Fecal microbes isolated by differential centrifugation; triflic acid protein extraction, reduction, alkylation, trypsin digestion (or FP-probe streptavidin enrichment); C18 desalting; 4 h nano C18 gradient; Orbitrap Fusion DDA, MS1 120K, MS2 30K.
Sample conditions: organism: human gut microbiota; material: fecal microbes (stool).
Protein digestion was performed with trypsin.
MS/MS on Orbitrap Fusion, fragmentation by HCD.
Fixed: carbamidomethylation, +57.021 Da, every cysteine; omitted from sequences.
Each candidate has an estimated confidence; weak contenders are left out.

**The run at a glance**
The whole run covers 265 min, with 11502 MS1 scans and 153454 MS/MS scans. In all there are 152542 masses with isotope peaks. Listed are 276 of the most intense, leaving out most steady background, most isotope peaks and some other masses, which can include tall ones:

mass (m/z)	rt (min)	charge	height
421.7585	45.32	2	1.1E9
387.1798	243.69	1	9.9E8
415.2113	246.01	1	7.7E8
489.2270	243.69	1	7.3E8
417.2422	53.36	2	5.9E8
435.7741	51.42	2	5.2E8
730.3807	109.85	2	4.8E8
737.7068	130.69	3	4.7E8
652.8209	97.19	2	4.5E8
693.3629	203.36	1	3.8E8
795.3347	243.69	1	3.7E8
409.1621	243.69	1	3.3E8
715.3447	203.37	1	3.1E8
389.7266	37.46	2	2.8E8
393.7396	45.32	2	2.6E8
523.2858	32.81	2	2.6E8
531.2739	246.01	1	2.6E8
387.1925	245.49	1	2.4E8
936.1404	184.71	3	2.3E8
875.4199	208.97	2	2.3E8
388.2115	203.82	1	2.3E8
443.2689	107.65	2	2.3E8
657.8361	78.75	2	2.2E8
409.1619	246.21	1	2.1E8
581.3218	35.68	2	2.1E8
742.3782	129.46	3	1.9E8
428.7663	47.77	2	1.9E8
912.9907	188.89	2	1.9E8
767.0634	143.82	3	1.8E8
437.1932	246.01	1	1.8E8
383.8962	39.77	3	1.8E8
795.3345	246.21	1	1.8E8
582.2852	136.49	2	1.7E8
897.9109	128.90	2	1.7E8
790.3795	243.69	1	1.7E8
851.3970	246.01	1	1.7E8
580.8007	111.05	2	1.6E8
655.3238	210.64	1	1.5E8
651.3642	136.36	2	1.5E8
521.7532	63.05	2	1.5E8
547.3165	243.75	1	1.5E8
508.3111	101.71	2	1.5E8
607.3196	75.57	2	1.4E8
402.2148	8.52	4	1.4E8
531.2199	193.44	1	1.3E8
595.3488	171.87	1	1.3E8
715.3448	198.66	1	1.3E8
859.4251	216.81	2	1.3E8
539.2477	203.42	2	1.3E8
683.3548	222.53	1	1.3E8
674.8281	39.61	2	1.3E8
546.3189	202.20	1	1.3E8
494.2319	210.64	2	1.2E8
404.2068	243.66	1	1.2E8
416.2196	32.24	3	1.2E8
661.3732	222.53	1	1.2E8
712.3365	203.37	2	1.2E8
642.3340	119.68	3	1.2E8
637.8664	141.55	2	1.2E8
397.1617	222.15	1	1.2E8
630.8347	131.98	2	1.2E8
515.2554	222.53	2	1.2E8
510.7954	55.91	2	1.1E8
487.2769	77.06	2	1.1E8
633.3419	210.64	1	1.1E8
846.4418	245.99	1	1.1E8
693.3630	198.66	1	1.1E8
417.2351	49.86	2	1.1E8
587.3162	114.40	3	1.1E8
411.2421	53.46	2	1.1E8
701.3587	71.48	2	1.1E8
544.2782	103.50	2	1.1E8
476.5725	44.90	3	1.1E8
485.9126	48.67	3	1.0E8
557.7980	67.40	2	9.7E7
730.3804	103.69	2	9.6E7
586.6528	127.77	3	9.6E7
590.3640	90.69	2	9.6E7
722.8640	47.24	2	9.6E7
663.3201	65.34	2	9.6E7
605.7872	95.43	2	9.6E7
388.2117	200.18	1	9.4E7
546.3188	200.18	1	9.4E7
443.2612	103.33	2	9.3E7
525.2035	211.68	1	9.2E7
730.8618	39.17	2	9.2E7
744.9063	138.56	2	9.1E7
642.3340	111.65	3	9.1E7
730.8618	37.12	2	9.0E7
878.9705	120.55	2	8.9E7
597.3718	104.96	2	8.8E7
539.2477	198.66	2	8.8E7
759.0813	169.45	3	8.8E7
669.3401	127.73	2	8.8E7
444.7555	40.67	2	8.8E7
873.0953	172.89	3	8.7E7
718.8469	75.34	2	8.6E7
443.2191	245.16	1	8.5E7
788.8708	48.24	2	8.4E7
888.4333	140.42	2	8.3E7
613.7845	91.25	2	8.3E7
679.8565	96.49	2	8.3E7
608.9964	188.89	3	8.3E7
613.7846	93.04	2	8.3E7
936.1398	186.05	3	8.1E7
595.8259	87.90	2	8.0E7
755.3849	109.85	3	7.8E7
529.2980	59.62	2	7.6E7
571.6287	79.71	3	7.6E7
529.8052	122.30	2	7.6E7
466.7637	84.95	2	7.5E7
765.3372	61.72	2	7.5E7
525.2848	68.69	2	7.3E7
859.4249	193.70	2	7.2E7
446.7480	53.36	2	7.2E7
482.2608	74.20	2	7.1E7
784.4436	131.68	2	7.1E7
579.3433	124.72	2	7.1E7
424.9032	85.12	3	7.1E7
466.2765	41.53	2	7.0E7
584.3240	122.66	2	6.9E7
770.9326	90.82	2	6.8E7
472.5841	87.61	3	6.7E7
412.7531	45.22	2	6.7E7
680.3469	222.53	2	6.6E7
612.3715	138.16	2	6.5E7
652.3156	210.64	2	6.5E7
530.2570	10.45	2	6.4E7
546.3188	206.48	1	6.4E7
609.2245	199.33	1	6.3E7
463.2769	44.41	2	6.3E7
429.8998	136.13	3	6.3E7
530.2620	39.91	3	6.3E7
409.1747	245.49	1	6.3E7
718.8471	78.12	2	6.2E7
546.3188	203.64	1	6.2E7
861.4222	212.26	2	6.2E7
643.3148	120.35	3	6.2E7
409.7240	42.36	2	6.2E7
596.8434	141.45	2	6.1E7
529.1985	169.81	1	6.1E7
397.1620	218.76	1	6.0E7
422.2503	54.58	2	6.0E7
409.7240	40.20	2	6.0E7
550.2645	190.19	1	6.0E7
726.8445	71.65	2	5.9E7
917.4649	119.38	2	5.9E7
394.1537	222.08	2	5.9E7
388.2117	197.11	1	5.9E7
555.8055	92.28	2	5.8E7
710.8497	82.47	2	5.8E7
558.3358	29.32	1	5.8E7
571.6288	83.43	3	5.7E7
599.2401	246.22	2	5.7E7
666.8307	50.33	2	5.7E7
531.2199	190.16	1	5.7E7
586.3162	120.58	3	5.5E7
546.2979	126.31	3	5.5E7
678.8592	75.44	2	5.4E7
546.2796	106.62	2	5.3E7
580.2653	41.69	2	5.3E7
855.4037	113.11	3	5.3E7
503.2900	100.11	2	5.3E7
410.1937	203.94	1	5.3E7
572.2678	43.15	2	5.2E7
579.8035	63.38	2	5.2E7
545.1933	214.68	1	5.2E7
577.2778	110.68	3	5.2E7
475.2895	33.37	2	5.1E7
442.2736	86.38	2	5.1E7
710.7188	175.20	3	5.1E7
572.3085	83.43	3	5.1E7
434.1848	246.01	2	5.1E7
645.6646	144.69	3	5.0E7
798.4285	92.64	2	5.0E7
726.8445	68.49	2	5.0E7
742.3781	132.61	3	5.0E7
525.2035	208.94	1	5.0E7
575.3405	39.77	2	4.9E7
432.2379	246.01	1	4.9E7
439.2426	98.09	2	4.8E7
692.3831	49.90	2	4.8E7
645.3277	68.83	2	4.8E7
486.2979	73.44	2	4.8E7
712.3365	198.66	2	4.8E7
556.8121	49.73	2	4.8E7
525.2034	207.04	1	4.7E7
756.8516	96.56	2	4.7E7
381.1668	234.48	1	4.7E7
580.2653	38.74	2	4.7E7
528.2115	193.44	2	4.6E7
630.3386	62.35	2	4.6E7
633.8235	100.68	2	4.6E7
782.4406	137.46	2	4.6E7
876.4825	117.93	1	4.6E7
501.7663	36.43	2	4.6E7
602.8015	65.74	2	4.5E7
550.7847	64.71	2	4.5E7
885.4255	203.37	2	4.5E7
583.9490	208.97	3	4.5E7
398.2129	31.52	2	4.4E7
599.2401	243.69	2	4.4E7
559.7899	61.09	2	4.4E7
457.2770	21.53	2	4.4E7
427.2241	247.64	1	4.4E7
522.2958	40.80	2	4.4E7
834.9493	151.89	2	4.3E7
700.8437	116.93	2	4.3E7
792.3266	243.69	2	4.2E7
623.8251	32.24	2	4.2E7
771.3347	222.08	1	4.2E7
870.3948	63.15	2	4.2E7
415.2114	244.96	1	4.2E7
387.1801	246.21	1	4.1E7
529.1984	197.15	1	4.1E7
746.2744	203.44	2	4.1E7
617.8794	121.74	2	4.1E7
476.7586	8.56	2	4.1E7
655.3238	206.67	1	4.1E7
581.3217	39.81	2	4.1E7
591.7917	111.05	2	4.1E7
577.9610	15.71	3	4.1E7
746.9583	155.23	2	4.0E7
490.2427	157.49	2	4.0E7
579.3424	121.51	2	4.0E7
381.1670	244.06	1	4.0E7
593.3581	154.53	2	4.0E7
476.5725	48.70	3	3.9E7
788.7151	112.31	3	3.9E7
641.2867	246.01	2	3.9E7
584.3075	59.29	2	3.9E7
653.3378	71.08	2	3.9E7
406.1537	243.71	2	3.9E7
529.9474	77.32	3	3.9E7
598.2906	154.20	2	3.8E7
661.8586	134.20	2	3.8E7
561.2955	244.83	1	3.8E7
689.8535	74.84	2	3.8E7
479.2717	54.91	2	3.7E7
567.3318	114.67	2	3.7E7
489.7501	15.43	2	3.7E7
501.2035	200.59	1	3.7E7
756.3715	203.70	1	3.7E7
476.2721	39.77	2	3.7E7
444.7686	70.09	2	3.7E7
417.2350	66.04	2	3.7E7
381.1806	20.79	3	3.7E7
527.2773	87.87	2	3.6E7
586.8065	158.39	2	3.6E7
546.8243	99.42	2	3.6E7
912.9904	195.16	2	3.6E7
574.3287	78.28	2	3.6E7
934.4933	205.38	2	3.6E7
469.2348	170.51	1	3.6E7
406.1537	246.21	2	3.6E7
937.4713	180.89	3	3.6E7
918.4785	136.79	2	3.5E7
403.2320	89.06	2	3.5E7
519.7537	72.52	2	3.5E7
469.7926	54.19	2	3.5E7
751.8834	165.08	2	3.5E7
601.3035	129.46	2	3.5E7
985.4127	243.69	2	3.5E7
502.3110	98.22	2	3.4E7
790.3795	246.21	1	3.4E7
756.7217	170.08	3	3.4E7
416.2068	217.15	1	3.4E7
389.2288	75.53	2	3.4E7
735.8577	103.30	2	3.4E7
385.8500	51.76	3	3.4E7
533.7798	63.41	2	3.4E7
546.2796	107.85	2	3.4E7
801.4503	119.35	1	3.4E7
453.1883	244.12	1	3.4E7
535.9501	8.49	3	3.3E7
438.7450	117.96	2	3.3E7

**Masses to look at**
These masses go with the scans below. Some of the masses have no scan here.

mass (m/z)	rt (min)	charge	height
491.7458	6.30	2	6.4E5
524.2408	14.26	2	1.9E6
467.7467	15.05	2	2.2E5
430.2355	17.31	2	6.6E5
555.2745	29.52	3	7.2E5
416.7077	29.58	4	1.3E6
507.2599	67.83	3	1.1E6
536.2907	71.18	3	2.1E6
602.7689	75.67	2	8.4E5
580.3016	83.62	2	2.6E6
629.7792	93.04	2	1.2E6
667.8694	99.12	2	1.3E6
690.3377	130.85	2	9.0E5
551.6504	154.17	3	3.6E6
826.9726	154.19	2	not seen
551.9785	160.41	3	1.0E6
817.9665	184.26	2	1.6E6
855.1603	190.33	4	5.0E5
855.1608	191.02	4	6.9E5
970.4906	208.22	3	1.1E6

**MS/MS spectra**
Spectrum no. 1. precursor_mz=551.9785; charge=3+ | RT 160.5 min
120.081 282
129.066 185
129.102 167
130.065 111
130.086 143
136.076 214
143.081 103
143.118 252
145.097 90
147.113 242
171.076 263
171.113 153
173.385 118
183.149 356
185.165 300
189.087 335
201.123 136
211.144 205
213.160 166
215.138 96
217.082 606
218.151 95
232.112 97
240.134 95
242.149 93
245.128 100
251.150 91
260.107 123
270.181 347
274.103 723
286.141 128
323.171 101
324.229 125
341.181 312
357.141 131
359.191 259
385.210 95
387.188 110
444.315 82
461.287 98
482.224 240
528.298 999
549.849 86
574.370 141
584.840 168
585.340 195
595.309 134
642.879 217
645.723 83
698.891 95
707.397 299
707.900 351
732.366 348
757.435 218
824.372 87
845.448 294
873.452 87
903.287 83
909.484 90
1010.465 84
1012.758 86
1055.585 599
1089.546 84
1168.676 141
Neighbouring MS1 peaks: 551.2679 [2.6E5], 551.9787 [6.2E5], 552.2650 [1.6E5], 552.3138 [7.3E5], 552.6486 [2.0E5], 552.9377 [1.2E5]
Peak annotations:
147.113: y1 +K
482.224: y4 +N[Deamidated]GY
595.309: y5 +L
732.366: y6 +H
845.448: y7 +L
1055.585: y9 +PI
528.298: y9(2+)
1168.676: y10 +L
584.840: y10(2+)
217.082: b2 +TD
274.103: b3 +G
387.188: b4 +I
129.102: y1-H2O
130.086: y1-NH3
189.087: a2
359.191: a4
143.118: internal GI-CO
171.113: internal GI
183.149: internal LP-CO
185.165: internal IV-CO
211.144: internal LP
213.160: internal IV
251.150: internal LH
270.181: internal GIV
286.141: internal DGI
324.229: internal LPI
385.210: internal DGIV
461.287: internal PILH
574.370: internal PILHL
136.076: imm Y
585.340: y10(2+)+i
Possible identities: {"TDGIVLPILHLN[Deamidated]GYK": "95%"}

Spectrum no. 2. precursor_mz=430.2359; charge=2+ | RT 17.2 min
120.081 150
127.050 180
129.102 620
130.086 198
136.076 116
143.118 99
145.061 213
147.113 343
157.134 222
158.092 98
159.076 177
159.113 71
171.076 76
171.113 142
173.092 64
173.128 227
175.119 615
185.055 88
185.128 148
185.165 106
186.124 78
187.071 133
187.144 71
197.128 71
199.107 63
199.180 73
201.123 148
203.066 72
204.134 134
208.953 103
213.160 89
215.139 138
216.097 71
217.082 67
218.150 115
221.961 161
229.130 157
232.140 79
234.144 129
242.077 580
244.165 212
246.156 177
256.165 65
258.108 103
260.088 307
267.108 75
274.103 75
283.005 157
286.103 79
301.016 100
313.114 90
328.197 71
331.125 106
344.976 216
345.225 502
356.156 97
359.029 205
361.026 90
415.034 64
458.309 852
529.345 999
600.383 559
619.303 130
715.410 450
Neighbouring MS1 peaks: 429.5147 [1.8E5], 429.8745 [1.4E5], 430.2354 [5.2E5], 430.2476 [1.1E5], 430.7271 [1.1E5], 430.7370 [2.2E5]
Peak annotations:
175.119: y1 +R
246.156: y2 +A
345.225: y3 +V
458.309: y4 +L
529.345: y5 +A
600.383: y6 +A
715.410: y7 +D
145.061: b2 +GS
260.088: b3 +D
331.125: b4 +A
158.092: y1-NH3
229.130: y2-NH3
328.197: y3-NH3
127.050: b2-H2O
242.077: b3-H2O
313.114: b4-H2O
143.118: internal VA-CO
157.134: internal AL-CO
159.076: internal DA-CO
171.113: internal VA
185.055: internal SD-H2O
185.128: internal AL
185.165: internal LV-CO
187.071: internal DA
203.066: internal SD
213.160: internal LV
256.165: internal AAL
258.108: internal DAA
274.103: internal SDA
Possible identities: {"GSDAALVAR": "99%"}

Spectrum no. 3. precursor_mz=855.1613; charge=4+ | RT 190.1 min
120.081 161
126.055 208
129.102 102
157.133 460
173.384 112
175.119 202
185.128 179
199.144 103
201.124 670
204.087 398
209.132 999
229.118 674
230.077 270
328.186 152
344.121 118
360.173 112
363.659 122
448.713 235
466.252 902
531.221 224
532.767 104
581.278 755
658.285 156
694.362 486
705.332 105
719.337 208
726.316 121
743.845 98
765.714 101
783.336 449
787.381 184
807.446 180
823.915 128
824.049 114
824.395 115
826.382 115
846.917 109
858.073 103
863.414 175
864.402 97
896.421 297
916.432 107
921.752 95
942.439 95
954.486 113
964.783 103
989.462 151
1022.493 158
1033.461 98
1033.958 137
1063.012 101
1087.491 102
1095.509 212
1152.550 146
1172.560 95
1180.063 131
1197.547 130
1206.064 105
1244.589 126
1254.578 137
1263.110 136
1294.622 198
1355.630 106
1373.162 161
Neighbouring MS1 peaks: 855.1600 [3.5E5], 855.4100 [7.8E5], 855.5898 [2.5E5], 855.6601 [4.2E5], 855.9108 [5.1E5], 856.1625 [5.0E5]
Peak annotations:
175.119: y1 +R
466.252: y4 +GPH
581.278: y5 +D
694.362: y6 +L
807.446: y7 +I
954.486: y8 +M[Oxidation]
1254.578: y11 +GDQ
1355.630: y12 +T
1180.063: y21(2+)
1244.589: y22(2+) +E
185.128: b2 +AL
532.767: y9-H2O(2+)
658.285: b6-NH3
157.133: a2
328.186: internal VVE
344.121: internal NDN
120.081: imm F
Possible identities: {"ALNDNFGVVEGLM[Oxidation]TTIHAYTGDQM[Oxidation]ILDGPHR": "45%", "ALNDNFGVVEGLM[Oxidation]TTIHAYTGDQM[Oxidation]LLDGPHR": "45%"}

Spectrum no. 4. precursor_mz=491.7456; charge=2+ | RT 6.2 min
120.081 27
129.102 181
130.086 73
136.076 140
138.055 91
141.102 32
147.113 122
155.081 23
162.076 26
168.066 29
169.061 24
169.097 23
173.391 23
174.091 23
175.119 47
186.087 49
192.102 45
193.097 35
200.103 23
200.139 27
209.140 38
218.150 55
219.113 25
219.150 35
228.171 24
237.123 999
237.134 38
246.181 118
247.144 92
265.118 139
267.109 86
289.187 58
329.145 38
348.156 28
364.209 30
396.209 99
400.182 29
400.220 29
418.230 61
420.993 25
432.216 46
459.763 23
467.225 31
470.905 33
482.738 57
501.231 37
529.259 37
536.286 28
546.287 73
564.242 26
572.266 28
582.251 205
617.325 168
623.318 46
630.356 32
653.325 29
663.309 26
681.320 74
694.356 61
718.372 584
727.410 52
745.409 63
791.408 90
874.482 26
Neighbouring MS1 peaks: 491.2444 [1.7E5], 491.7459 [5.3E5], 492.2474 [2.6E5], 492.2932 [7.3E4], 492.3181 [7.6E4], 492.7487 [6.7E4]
Peak annotations:
147.113: y1 +K
218.150: y2 +A
289.187: y3 +A
418.230: y4 +E
546.287: y5 +Q
617.325: y6 +A
718.372: y7 +T
265.118: b2 +TY
129.102: y1-H2O
130.086: y1-NH3
200.139: y2-H2O
400.220: y4-H2O
529.259: y5-NH3
432.216: y8-H2O(2+)
348.156: b3-H2O
237.123: a2
482.738: prec-H2O(2+)
200.103: internal AQ
329.145: internal AQE
400.182: internal AQEA
136.076: imm Y
Possible identities: {"TYTAQEAAK": "99%"}

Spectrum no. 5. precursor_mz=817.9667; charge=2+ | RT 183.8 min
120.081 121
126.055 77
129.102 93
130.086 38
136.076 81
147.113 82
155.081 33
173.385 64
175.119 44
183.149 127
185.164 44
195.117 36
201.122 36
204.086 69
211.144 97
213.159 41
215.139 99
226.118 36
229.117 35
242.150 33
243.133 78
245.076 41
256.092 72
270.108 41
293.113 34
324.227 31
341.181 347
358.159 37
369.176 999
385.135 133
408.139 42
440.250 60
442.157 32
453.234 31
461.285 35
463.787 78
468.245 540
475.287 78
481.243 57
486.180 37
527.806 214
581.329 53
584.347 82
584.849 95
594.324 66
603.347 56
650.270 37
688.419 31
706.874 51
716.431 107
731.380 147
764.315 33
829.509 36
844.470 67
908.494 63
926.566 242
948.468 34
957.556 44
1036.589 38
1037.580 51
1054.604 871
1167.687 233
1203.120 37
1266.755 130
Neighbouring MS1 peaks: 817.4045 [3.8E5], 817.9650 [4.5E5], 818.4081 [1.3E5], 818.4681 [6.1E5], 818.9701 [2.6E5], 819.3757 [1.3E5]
Peak annotations:
147.113: y1 +K
481.243: y4 +NGY
594.324: y5 +L
731.380: y6 +H
844.470: y7 +L
957.556: y8 +I
1054.604: y9 +P
527.806: y9(2+)
1167.687: y10 +L
584.347: y10(2+)
1266.755: y11 +V
256.092: b3 +TD[Dehydrated]G
369.176: b4 +I
468.245: b5 +V
581.329: b6 +L
129.102: y1-H2O
130.086: y1-NH3
1037.580: y9-NH3
341.181: a4
440.250: a5
183.149: internal LP-CO
185.164: internal IV-CO
211.144: internal LP
213.159: internal IV
324.227: internal LPI
461.285: internal PILH
136.076: imm Y
584.849: y10(2+)+i
Possible identities: {"TD[Dehydrated]GIVLPILHLNGYK": "75%", "T[Dehydrated]DGIVLPILHLNGYK": "10%"}

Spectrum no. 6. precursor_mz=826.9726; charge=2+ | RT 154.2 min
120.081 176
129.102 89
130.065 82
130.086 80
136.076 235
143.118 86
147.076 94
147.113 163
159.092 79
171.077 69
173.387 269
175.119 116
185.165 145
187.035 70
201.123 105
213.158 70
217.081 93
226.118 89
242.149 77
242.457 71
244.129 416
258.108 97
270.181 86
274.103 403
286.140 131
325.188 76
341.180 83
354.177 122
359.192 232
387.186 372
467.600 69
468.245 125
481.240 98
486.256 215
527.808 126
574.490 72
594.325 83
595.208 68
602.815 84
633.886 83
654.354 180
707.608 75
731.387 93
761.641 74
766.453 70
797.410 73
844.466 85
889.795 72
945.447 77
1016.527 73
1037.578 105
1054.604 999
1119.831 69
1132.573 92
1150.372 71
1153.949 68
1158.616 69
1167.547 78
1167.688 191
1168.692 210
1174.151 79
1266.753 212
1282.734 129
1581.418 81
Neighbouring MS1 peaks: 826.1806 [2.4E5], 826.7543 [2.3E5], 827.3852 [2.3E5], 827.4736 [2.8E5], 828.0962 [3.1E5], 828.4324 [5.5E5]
Against scan 1, this peptide measures about 0.98 Da lighter. The peaks in common include scan 1's b2, b3, b4 and y1. Moved by the same mass: that scan's y4 to 481.240, y5 to 594.325, y6 to 731.387, y7 to 844.466, y9 to 1054.604.
Peak annotations:
147.113: y1 +K
481.240: y4 +NGY
594.325: y5 +L
731.387: y6 +H
844.466: y7 +L
1054.604: y9 +PI
527.808: y9(2+)
1167.688: y10 +L
1266.753: y11 +V
633.886: y11(2+)
217.081: b2 +TD
274.103: b3 +G
387.186: b4 +I
486.256: b5 +V
129.102: y1-H2O
130.086: y1-NH3
1037.578: y9-NH3
468.245: b5-H2O
359.192: a4
185.165: internal IV-CO
213.158: internal IV
270.181: internal GIV
286.140: internal DGI
136.076: imm Y
1168.692: y10+i
Possible identities: {"TDGIVLPILHLNGYK": "99%"}

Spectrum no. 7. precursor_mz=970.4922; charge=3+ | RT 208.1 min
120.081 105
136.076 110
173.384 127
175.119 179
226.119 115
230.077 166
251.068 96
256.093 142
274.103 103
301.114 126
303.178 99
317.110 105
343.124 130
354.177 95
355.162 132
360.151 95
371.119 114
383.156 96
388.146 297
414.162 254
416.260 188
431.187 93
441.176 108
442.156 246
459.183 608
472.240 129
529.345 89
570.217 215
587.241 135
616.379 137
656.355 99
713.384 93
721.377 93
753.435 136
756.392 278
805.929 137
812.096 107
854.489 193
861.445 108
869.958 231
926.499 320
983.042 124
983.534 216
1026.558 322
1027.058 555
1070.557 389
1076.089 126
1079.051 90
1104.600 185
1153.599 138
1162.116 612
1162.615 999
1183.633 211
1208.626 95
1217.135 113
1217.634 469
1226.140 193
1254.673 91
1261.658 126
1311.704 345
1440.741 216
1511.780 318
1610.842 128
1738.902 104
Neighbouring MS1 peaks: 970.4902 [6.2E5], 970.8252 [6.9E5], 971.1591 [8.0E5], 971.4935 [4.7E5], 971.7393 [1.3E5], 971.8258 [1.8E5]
Peak annotations: no ion series assigned
Possible identities: unidentified

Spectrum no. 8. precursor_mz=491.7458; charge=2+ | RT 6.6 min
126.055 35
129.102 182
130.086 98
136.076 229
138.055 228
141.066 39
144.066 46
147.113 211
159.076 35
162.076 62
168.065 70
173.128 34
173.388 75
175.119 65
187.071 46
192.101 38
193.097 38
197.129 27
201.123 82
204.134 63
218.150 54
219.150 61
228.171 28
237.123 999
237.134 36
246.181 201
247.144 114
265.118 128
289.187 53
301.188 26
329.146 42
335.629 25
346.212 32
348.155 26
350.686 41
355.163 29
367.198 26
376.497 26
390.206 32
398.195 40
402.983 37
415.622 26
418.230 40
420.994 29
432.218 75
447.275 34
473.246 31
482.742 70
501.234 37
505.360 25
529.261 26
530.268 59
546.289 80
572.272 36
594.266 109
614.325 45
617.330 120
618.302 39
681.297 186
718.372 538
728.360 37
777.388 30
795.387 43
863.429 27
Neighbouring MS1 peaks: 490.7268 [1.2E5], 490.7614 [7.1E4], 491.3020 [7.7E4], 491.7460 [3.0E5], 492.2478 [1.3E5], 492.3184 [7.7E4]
The same precursor as scan 4 and at about the same time. The peaks in common include that scan's b2, y1, y2, y3, y4, y5, y6 and y7.
Peak annotations:
147.113: y1 +K
218.150: y2 +A
289.187: y3 +A
418.230: y4 +E
546.289: y5 +Q
617.330: y6 +A
718.372: y7 +T
265.118: b2 +TY
129.102: y1-H2O
130.086: y1-NH3
201.123: y2-NH3
529.261: y5-NH3
350.686: y7-H2O(2+)
863.429: y8-H2O
432.218: y8-H2O(2+)
348.155: b3-H2O
237.123: a2
482.742: prec-H2O(2+)
329.146: internal AQE
136.076: imm Y
Possible identities: {"TYTAQEAAK": "99%"}

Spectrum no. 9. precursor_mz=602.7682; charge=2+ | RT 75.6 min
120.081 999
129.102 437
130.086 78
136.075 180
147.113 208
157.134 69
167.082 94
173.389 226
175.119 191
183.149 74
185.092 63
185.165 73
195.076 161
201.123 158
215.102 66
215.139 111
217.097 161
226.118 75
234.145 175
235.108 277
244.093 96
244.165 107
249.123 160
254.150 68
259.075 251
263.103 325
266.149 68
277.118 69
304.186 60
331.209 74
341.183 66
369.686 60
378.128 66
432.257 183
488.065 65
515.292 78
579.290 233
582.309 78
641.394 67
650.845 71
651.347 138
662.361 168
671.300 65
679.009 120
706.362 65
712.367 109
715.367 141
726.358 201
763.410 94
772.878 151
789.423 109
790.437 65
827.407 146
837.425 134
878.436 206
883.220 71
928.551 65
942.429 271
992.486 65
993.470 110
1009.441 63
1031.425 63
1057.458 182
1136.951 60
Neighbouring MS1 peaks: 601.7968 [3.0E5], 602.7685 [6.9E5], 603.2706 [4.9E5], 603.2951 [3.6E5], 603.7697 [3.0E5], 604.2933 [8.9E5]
Peak annotations:
175.119: y1 +R
331.209: y3 +GV
432.257: y4 +T
579.290: y5 +M[Oxidation]
726.358: y6 +F
827.407: y7 +T
942.429: y8 +D
1057.458: y9 +D
263.103: b2 +FD
378.128: b3 +D
515.292: y5-CH4SO
662.361: y6-CH4SO
763.410: y7-CH4SO
878.436: y8-CH4SO
235.108: a2
120.081: imm F
Possible identities: {"FDDTFM[Oxidation]TGVR": "99%"}

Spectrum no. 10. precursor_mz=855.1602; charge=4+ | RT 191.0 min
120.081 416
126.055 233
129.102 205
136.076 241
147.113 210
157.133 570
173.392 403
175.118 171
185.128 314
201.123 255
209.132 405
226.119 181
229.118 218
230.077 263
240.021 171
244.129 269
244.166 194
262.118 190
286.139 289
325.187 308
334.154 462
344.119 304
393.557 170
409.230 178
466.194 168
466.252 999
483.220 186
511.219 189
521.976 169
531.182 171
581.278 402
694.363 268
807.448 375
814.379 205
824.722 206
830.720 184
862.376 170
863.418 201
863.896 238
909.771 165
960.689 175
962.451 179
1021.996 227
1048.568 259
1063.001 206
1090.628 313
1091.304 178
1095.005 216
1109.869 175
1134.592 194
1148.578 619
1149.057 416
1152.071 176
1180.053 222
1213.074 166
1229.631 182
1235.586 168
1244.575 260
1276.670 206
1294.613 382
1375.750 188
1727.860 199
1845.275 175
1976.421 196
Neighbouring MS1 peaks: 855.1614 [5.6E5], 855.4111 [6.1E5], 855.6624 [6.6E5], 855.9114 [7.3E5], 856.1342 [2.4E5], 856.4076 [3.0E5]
Peak annotations:
175.118: y1 +R
409.230: y3 +PH
466.252: y4 +G
581.278: y5 +D
694.363: y6 +L
807.448: y7 +I
863.896: y15(2+)
1095.005: y19(2+)
1180.053: y21(2+) +GL
1244.575: y22(2+) +E
185.128: b2 +AL
1229.631: b12
962.451: y17-NH3(2+)
1063.001: y19-CH4SO(2+)
1235.586: y22-H2O(2+)
511.219: b5-NH3
814.379: b8-NH3
157.133: a2
286.139: internal VEG
344.119: internal NDN
120.081: imm F
136.076: imm Y
Possible identities: {"ALNDNFGVVEGLM[Oxidation]TTIHAYTGDQM[Oxidation]ILDGPHR": "45%", "ALNDNFGVVEGLM[Oxidation]TTIHAYTGDQM[Oxidation]LLDGPHR": "45%"}

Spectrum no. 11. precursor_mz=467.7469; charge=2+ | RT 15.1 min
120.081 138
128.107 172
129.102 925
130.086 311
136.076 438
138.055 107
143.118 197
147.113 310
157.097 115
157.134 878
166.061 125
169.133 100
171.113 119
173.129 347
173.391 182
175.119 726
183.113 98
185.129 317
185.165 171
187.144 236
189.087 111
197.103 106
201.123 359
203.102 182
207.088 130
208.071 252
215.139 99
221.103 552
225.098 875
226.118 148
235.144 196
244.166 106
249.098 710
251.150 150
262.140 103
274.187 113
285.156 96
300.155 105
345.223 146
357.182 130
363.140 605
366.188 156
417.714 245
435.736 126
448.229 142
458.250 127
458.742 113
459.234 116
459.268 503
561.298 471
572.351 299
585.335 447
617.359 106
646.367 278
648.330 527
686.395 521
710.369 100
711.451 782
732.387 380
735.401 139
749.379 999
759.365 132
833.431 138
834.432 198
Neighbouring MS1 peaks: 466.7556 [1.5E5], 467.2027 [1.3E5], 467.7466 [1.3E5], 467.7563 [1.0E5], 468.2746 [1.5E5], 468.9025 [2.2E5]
Peak annotations:
175.119: y1 +R
274.187: y2 +V
345.223: y3 +A
459.268: y4 +N
572.351: y5 +I
686.395: y6 +N
249.098: b2 +[Gln->pyro-Glu]-QH
363.140: b3 +N
221.103: a2
458.742: prec-H2O(2+)
459.234: prec-NH3(2+)
285.156: internal NAV
Possible identities: {"[Gln->pyro-Glu]-QHNINAVR": "99%"}

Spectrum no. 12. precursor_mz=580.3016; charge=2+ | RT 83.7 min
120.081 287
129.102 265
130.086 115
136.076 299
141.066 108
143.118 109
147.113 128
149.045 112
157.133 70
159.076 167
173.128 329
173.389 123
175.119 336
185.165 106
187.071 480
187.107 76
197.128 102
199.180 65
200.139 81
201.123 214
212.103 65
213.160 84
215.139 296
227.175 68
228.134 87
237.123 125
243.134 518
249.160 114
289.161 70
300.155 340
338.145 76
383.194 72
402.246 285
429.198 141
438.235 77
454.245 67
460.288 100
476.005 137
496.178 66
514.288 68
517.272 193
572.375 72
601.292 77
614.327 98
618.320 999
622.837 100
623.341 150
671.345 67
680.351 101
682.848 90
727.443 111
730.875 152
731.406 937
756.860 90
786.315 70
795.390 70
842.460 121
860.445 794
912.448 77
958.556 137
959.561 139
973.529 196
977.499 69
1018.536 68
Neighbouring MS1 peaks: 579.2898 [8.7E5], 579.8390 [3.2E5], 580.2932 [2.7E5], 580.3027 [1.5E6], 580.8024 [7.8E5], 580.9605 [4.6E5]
Peak annotations:
175.119: y1 +R
289.161: y2 +N
402.246: y3 +L
517.272: y4 +D
618.320: y5 +T
731.406: y6 +I
860.445: y7 +E
973.529: y8 +L
187.071: b2 +GE
300.155: b3 +L
429.198: b4 +E
601.292: y5-NH3
159.076: a2
197.128: internal IT-H2O
200.139: internal LN-CO
215.139: internal IT
228.134: internal LN
243.134: internal EL
Possible identities: {"GELEITDLNR": "99%"}

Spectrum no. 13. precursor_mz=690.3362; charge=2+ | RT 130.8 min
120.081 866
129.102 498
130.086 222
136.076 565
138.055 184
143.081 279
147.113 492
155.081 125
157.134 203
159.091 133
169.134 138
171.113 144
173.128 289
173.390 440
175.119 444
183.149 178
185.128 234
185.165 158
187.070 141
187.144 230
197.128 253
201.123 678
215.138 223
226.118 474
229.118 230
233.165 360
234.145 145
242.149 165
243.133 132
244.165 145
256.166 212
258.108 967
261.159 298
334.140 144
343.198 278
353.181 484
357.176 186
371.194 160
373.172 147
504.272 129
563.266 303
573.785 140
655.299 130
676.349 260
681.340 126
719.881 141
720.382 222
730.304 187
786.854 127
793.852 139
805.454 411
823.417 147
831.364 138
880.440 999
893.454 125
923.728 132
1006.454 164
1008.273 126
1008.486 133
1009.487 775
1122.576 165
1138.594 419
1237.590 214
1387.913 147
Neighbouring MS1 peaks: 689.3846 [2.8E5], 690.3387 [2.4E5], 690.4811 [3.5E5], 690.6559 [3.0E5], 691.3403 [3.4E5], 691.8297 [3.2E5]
Peak annotations:
147.113: y1 +K
234.145: y2 +S
563.266: y5 +AEE
676.349: y6 +L
823.417: y7 +F
880.440: y8 +G
1009.487: y9 +E
1122.576: y10 +I
1237.590: y11 +D
143.081: b2 +AA
258.108: b3 +D
371.194: b4 +I
129.102: y1-H2O
130.086: y1-NH3
353.181: b4-H2O
343.198: a4
334.140: internal EGF
120.081: imm F
Possible identities: {"AADIEGFLAEESK": "99%"}

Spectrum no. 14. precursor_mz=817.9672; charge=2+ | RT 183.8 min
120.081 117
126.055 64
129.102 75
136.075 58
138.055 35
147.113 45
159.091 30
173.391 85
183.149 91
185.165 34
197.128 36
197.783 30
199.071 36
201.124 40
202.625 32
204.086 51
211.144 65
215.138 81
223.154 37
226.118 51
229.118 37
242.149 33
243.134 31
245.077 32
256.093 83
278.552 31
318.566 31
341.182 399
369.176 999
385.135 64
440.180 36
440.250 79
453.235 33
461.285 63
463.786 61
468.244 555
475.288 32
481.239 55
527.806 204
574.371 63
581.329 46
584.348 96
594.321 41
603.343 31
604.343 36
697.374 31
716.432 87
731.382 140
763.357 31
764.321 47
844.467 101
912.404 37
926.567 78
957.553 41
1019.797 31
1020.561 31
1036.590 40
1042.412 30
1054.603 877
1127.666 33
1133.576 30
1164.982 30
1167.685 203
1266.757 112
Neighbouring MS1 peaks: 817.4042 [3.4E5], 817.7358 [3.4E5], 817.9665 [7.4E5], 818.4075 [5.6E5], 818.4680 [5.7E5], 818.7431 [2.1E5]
Relative to scan 6, the neutral mass is about 18.01 Da lighter. Shared peaks include scan 6's y4, y5, y6, y7, y9, y9(2+), y10 and y11. Shifted by that mass: scan 6's b2 to 199.071, b3 to 256.093, b4 to 369.176, b5 to 468.244.
Peak annotations:
147.113: y1 +K
481.239: y4 +NGY
594.321: y5 +L
731.382: y6 +H
844.467: y7 +L
957.553: y8 +I
1054.603: y9 +P
527.806: y9(2+)
1167.685: y10 +L
584.348: y10(2+)
1266.757: y11 +V
199.071: b2 +TD[Dehydrated]
256.093: b3 +G
369.176: b4 +I
468.244: b5 +V
581.329: b6 +L
129.102: y1-H2O
341.182: a4
440.250: a5
183.149: internal LP-CO
211.144: internal LP
461.285: internal PILH
574.371: internal PILHL
136.075: imm Y
Possible identities: {"TD[Dehydrated]GIVLPILHLNGYK": "75%", "T[Dehydrated]DGIVLPILHLNGYK": "10%"}

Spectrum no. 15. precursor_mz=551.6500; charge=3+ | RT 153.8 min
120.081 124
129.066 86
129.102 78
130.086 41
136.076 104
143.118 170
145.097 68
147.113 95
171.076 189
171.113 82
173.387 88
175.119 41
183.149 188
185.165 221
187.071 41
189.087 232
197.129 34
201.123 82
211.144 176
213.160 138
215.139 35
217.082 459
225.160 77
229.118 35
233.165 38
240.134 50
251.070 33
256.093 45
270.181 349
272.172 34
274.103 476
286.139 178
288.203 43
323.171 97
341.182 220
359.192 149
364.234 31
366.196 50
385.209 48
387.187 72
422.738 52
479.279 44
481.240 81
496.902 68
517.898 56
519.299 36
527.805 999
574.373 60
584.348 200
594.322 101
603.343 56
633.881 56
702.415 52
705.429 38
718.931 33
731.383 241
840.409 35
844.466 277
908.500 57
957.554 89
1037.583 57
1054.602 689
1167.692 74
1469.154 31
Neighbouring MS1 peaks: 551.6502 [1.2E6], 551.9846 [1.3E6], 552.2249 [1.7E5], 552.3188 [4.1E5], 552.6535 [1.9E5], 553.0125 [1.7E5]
Same neutral mass as scan 6, in a different charge state and at about the same time. Shared peaks include that scan's y4, y5, y6, y7, y9, y9(2+), y10 and y11(2+).
Peak annotations:
147.113: y1 +K
481.240: y4 +NGY
594.322: y5 +L
731.383: y6 +H
366.196: y6(2+)
844.466: y7 +L
422.738: y7(2+)
957.554: y8 +I
479.279: y8(2+)
1054.602: y9 +P
527.805: y9(2+)
1167.692: y10 +L
584.348: y10(2+)
633.881: y11(2+) +V
718.931: y13(2+) +GI
217.082: b2 +TD
274.103: b3 +G
387.187: b4 +I
129.102: y1-H2O
130.086: y1-NH3
1037.583: y9-NH3
256.093: b3-H2O
189.087: a2
359.192: a4
143.118: internal GI-CO
171.113: internal GI
183.149: internal LP-CO
185.165: internal IV-CO
211.144: internal LP
213.160: internal IV
270.181: internal GIV
286.139: internal DGI
364.234: internal ILH
385.209: internal DGIV
574.373: internal PILHL
136.076: imm Y
Possible identities: {"TDGIVLPILHLNGYK": "99%"}

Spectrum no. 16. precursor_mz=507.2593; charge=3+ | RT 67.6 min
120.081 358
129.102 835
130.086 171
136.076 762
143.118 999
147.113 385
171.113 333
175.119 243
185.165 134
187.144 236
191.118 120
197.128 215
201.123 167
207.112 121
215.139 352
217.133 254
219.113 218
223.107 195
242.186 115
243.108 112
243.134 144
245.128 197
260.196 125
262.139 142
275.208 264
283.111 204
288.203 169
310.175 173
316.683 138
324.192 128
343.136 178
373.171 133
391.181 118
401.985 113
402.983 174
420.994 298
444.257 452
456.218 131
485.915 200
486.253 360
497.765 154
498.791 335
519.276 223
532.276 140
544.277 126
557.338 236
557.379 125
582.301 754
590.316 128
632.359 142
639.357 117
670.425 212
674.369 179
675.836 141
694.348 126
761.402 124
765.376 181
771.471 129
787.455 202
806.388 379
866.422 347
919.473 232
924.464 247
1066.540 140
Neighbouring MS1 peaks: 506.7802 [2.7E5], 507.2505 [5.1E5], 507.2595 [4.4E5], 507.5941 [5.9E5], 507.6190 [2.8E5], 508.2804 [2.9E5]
Peak annotations:
147.113: y1 +K
275.208: y2 +K
590.316: y5 +EAD
806.388: y7 +SE
919.473: y8 +L
1066.540: y9 +F
582.301: y10(2+) +P
171.113: b2 +AV
129.102: y1-H2O
130.086: y1-NH3
143.118: a2
120.081: imm F
Possible identities: {"AVADPFLSEEADKK": "99%"}
Probable co-eluting peptide: M[Oxidation]YATIYELKEDK (3+), giving y2 262.139, y3 391.181, y4 519.276, y5 632.359, y6 761.402, y7 924.464

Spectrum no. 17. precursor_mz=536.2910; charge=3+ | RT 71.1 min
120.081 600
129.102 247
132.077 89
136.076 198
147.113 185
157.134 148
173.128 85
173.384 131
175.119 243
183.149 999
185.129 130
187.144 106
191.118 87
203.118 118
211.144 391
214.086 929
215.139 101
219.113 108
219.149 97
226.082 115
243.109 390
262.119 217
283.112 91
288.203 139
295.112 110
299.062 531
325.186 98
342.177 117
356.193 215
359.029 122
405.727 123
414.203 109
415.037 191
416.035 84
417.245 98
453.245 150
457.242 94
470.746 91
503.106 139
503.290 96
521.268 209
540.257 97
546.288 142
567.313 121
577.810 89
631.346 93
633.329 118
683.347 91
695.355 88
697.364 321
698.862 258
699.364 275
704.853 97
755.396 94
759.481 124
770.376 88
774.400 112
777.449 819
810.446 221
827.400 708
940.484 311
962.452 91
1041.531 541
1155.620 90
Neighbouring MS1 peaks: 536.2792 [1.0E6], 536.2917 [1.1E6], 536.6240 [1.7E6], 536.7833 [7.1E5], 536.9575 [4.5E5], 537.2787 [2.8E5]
Peak annotations:
175.119: y1 +R
288.203: y2 +L
417.245: y3 +E
546.288: y4 +E
683.347: y5 +H
342.177: y5(2+)
770.376: y6 +S
827.400: y7 +G
414.203: y7(2+)
940.484: y8 +I
470.746: y8(2+)
1041.531: y9 +T
521.268: y9(2+)
577.810: y10(2+) +I
698.862: y12(2+) +NQ
211.144: b2 +PI
325.186: b3 +N
453.245: b4 +Q
633.329: y11-NH3(2+)
183.149: a2
356.193: internal INQ
457.242: internal NQIT
699.364: y12(2+)+i
Possible identities: {"PINQITIGSHEELR": "99%"}

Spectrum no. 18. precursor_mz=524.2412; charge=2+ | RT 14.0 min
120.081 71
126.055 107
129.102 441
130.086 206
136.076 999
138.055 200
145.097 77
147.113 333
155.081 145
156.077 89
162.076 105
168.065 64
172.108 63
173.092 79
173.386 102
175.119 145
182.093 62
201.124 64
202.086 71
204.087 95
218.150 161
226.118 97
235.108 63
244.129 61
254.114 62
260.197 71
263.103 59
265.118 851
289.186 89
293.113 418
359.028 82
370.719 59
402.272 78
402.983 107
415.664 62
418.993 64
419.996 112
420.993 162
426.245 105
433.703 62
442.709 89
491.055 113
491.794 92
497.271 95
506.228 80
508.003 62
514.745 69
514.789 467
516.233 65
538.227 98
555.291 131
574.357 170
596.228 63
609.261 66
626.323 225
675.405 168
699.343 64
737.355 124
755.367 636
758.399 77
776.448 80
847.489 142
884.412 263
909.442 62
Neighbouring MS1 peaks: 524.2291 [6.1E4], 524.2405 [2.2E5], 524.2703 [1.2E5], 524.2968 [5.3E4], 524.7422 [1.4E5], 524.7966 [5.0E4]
Peak annotations:
147.113: y1 +K
218.150: y2 +A
289.186: y3 +A
426.245: y4 +H
555.291: y5 +E
626.323: y6 +A
755.367: y7 +E
884.412: y8 +E
442.709: y8(2+)
293.113: b2 +YE
415.664: b7(2+)
129.102: y1-H2O
130.086: y1-NH3
201.124: y2-NH3
737.355: y7-H2O
433.703: y8-H2O(2+)
265.118: a2
136.076: imm Y
Possible identities: {"YEEAEHAAK": "99%"}

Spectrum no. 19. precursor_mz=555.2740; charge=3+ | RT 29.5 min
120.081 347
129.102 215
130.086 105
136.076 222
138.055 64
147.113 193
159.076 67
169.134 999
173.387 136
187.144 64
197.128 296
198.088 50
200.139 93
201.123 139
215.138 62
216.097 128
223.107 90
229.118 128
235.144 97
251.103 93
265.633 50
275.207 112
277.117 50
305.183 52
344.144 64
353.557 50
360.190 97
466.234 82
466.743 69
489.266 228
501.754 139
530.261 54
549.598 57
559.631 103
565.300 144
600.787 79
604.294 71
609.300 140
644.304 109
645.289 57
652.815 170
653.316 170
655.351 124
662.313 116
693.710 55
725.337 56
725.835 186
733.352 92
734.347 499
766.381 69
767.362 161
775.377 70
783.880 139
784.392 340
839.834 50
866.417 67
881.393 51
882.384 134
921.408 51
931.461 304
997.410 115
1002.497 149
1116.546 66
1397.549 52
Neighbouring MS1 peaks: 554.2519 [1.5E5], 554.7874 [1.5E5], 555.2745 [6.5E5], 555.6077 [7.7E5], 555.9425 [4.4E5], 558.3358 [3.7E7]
Peak annotations:
147.113: y1 +K
275.207: y2 +K
655.351: y5 +ENH
784.392: y6 +E
931.461: y7 +F
466.234: y7(2+)
1002.497: y8 +A
501.754: y8(2+)
1116.546: y9 +N
609.300: y10(2+) +T
652.815: y11(2+) +S
734.347: y12(2+) +Y
783.880: y13(2+) +V
197.128: b2 +PV
360.190: b3 +Y
662.313: b6 +STN
733.352: b7 +A
129.102: y1-H2O
130.086: y1-NH3
766.381: y6-H2O
767.362: y6-NH3
600.787: y10-NH3(2+)
725.337: y12-H2O(2+)
725.835: y12-NH3(2+)
530.261: b5-H2O
644.304: b6-H2O
645.289: b6-NH3
169.134: a2
549.598: prec-NH3(3+)
198.088: internal TN-H2O
216.097: internal TN
223.107: internal YS-CO
251.103: internal YS
277.117: internal FE
120.081: imm F
136.076: imm Y
653.316: y11(2+)+i
Possible identities: {"PVYSTNAFEENHKK": "99%"}

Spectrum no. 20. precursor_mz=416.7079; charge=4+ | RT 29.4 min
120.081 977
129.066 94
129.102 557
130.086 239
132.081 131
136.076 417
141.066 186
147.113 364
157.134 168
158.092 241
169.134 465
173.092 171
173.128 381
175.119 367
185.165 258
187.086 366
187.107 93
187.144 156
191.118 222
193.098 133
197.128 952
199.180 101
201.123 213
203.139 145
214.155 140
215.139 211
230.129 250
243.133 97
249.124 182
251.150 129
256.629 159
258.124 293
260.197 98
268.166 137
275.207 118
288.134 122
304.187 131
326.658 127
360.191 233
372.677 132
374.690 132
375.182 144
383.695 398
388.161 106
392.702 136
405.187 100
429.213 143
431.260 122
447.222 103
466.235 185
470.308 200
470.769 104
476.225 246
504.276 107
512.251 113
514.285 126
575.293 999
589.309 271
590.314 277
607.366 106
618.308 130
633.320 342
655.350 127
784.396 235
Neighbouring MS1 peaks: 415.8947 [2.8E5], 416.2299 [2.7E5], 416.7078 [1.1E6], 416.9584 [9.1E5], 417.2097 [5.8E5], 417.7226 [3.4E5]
Same neutral mass as scan 19, in a different charge state and at about the same time. Shared peaks include that scan's b2, b3, y1, y2, y5, y6 and y7(2+).
Peak annotations:
147.113: y1 +K
275.207: y2 +K
655.350: y5 +ENH
784.396: y6 +E
392.702: y6(2+)
466.235: y7(2+) +F
197.128: b2 +PV
360.191: b3 +Y
447.222: b4 +S
129.102: y1-H2O
130.086: y1-NH3
383.695: y6-H2O(2+)
429.213: b4-H2O
169.134: a2
120.081: imm F
136.076: imm Y
Possible identities: {"PVYSTNAFEENHKK": "99%"}

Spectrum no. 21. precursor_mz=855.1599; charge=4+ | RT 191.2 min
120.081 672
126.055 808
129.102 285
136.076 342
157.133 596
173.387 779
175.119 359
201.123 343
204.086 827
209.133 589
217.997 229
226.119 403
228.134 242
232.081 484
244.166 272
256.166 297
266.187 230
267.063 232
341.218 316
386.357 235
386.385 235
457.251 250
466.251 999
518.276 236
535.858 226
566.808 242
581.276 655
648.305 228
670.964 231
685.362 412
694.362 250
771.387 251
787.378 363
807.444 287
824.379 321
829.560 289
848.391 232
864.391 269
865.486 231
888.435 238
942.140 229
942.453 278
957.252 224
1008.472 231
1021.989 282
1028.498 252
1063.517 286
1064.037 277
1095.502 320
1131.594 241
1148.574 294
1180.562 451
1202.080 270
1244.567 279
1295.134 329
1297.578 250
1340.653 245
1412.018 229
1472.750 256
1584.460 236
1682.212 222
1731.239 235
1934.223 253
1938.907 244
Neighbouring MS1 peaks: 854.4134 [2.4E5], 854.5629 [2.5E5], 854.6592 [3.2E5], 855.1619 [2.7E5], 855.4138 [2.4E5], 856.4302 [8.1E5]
Peak annotations:
175.119: y1 +R
466.251: y4 +GPH
581.276: y5 +D
694.362: y6 +L
807.444: y7 +I
1244.567: y22(2+)
1297.578: b24-NH3(2+)
157.133: a2
256.166: internal GVV
120.081: imm F
136.076: imm Y
Possible identities: {"ALNDNFGVVEGLM[Oxidation]TTIHAYTGDQM[Oxidation]ILDGPHR": "25%", "something else": "75%"}

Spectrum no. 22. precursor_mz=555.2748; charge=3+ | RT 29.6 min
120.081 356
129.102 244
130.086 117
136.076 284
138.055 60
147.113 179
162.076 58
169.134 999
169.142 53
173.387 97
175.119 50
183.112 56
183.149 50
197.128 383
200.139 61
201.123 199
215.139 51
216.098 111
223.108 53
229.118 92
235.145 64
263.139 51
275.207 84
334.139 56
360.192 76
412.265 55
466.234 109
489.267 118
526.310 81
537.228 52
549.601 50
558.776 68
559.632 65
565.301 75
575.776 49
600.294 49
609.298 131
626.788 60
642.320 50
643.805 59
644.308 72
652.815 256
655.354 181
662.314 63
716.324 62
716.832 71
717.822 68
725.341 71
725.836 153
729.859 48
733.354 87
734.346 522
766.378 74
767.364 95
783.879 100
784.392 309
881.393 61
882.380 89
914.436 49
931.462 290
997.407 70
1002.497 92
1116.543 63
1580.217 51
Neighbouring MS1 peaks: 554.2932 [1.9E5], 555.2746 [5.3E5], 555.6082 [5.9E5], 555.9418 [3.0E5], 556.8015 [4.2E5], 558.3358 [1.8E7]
Same neutral mass as scan 20, at another charge and at about the same time. Shared peaks include scan 20's b2, b3, y1, y2, y5, y6 and y7(2+).
Peak annotations:
147.113: y1 +K
275.207: y2 +K
412.265: y3 +H
526.310: y4 +N
655.354: y5 +E
784.392: y6 +E
931.462: y7 +F
466.234: y7(2+)
1002.497: y8 +A
1116.543: y9 +N
558.776: y9(2+)
609.298: y10(2+) +T
652.815: y11(2+) +S
734.346: y12(2+) +Y
783.879: y13(2+) +V
197.128: b2 +PV
360.192: b3 +Y
662.314: b6 +STN
733.354: b7 +A
129.102: y1-H2O
130.086: y1-NH3
766.378: y6-H2O
767.364: y6-NH3
914.436: y7-NH3
600.294: y10-H2O(2+)
643.805: y11-H2O(2+)
725.341: y12-H2O(2+)
725.836: y12-NH3(2+)
644.308: b6-H2O
716.324: b7-NH3
169.134: a2
549.601: prec-NH3(3+)
216.098: internal TN
235.145: internal VY-CO
263.139: internal VY
120.081: imm F
136.076: imm Y
Possible identities: {"PVYSTNAFEENHKK": "99%"}

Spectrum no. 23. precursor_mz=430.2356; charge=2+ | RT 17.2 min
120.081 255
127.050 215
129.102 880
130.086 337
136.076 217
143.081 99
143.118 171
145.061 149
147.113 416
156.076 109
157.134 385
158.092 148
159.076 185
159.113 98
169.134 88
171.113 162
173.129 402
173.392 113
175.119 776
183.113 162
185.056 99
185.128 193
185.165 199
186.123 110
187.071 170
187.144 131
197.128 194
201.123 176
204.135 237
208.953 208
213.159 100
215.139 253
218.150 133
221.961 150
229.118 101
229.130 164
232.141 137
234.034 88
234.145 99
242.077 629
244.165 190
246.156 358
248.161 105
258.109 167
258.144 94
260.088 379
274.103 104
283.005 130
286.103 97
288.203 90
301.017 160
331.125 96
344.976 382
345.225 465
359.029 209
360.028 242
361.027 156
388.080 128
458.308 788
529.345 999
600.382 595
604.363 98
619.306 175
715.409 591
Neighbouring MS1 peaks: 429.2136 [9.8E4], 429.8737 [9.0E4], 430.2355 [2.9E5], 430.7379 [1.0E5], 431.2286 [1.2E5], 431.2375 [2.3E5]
The same precursor as scan 2 and at about the same time. Recurring here: that scan's b4, y1, y2, y3, y4, y5, y6 and y7.
Peak annotations:
175.119: y1 +R
246.156: y2 +A
345.225: y3 +V
458.308: y4 +L
529.345: y5 +A
600.382: y6 +A
715.409: y7 +D
145.061: b2 +GS
260.088: b3 +D
331.125: b4 +A
158.092: y1-NH3
229.130: y2-NH3
127.050: b2-H2O
242.077: b3-H2O
143.081: internal AA
143.118: internal VA-CO
157.134: internal AL-CO
159.076: internal DA-CO
171.113: internal VA
185.128: internal AL
185.165: internal LV-CO
187.071: internal DA
213.159: internal LV
258.109: internal DAA
274.103: internal SDA
Possible identities: {"GSDAALVAR": "99%"}

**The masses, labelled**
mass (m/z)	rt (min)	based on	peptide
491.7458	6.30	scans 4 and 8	TYTAQEAAK
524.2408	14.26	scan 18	YEEAEHAAK
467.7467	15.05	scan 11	[Gln->pyro-Glu]-QHNINAVR
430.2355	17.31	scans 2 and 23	GSDAALVAR
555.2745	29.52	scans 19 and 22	PVYSTNAFEENHKK
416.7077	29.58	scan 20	PVYSTNAFEENHKK
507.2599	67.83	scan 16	AVADPFLSEEADKK
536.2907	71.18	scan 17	PINQITIGSHEELR
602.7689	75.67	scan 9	FDDTFM[Oxidation]TGVR
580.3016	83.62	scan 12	GELEITDLNR
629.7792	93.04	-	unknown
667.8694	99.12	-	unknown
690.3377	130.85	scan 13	AADIEGFLAEESK
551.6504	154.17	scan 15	TDGIVLPILHLNGYK
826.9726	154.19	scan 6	TDGIVLPILHLNGYK
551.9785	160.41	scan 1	TDGIVLPILHLN[Deamidated]GYK
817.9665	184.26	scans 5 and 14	TD[Dehydrated]GIVLPILHLNGYK (site uncertain)
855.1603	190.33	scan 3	ALNDNFGVVEGLM[Oxidation]TTIHAYTGDQM[Oxidation]ILDGPHR (I or L uncertain)
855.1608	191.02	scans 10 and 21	ALNDNFGVVEGLM[Oxidation]TTIHAYTGDQM[Oxidation]ILDGPHR (I or L uncertain)
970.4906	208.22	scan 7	unknown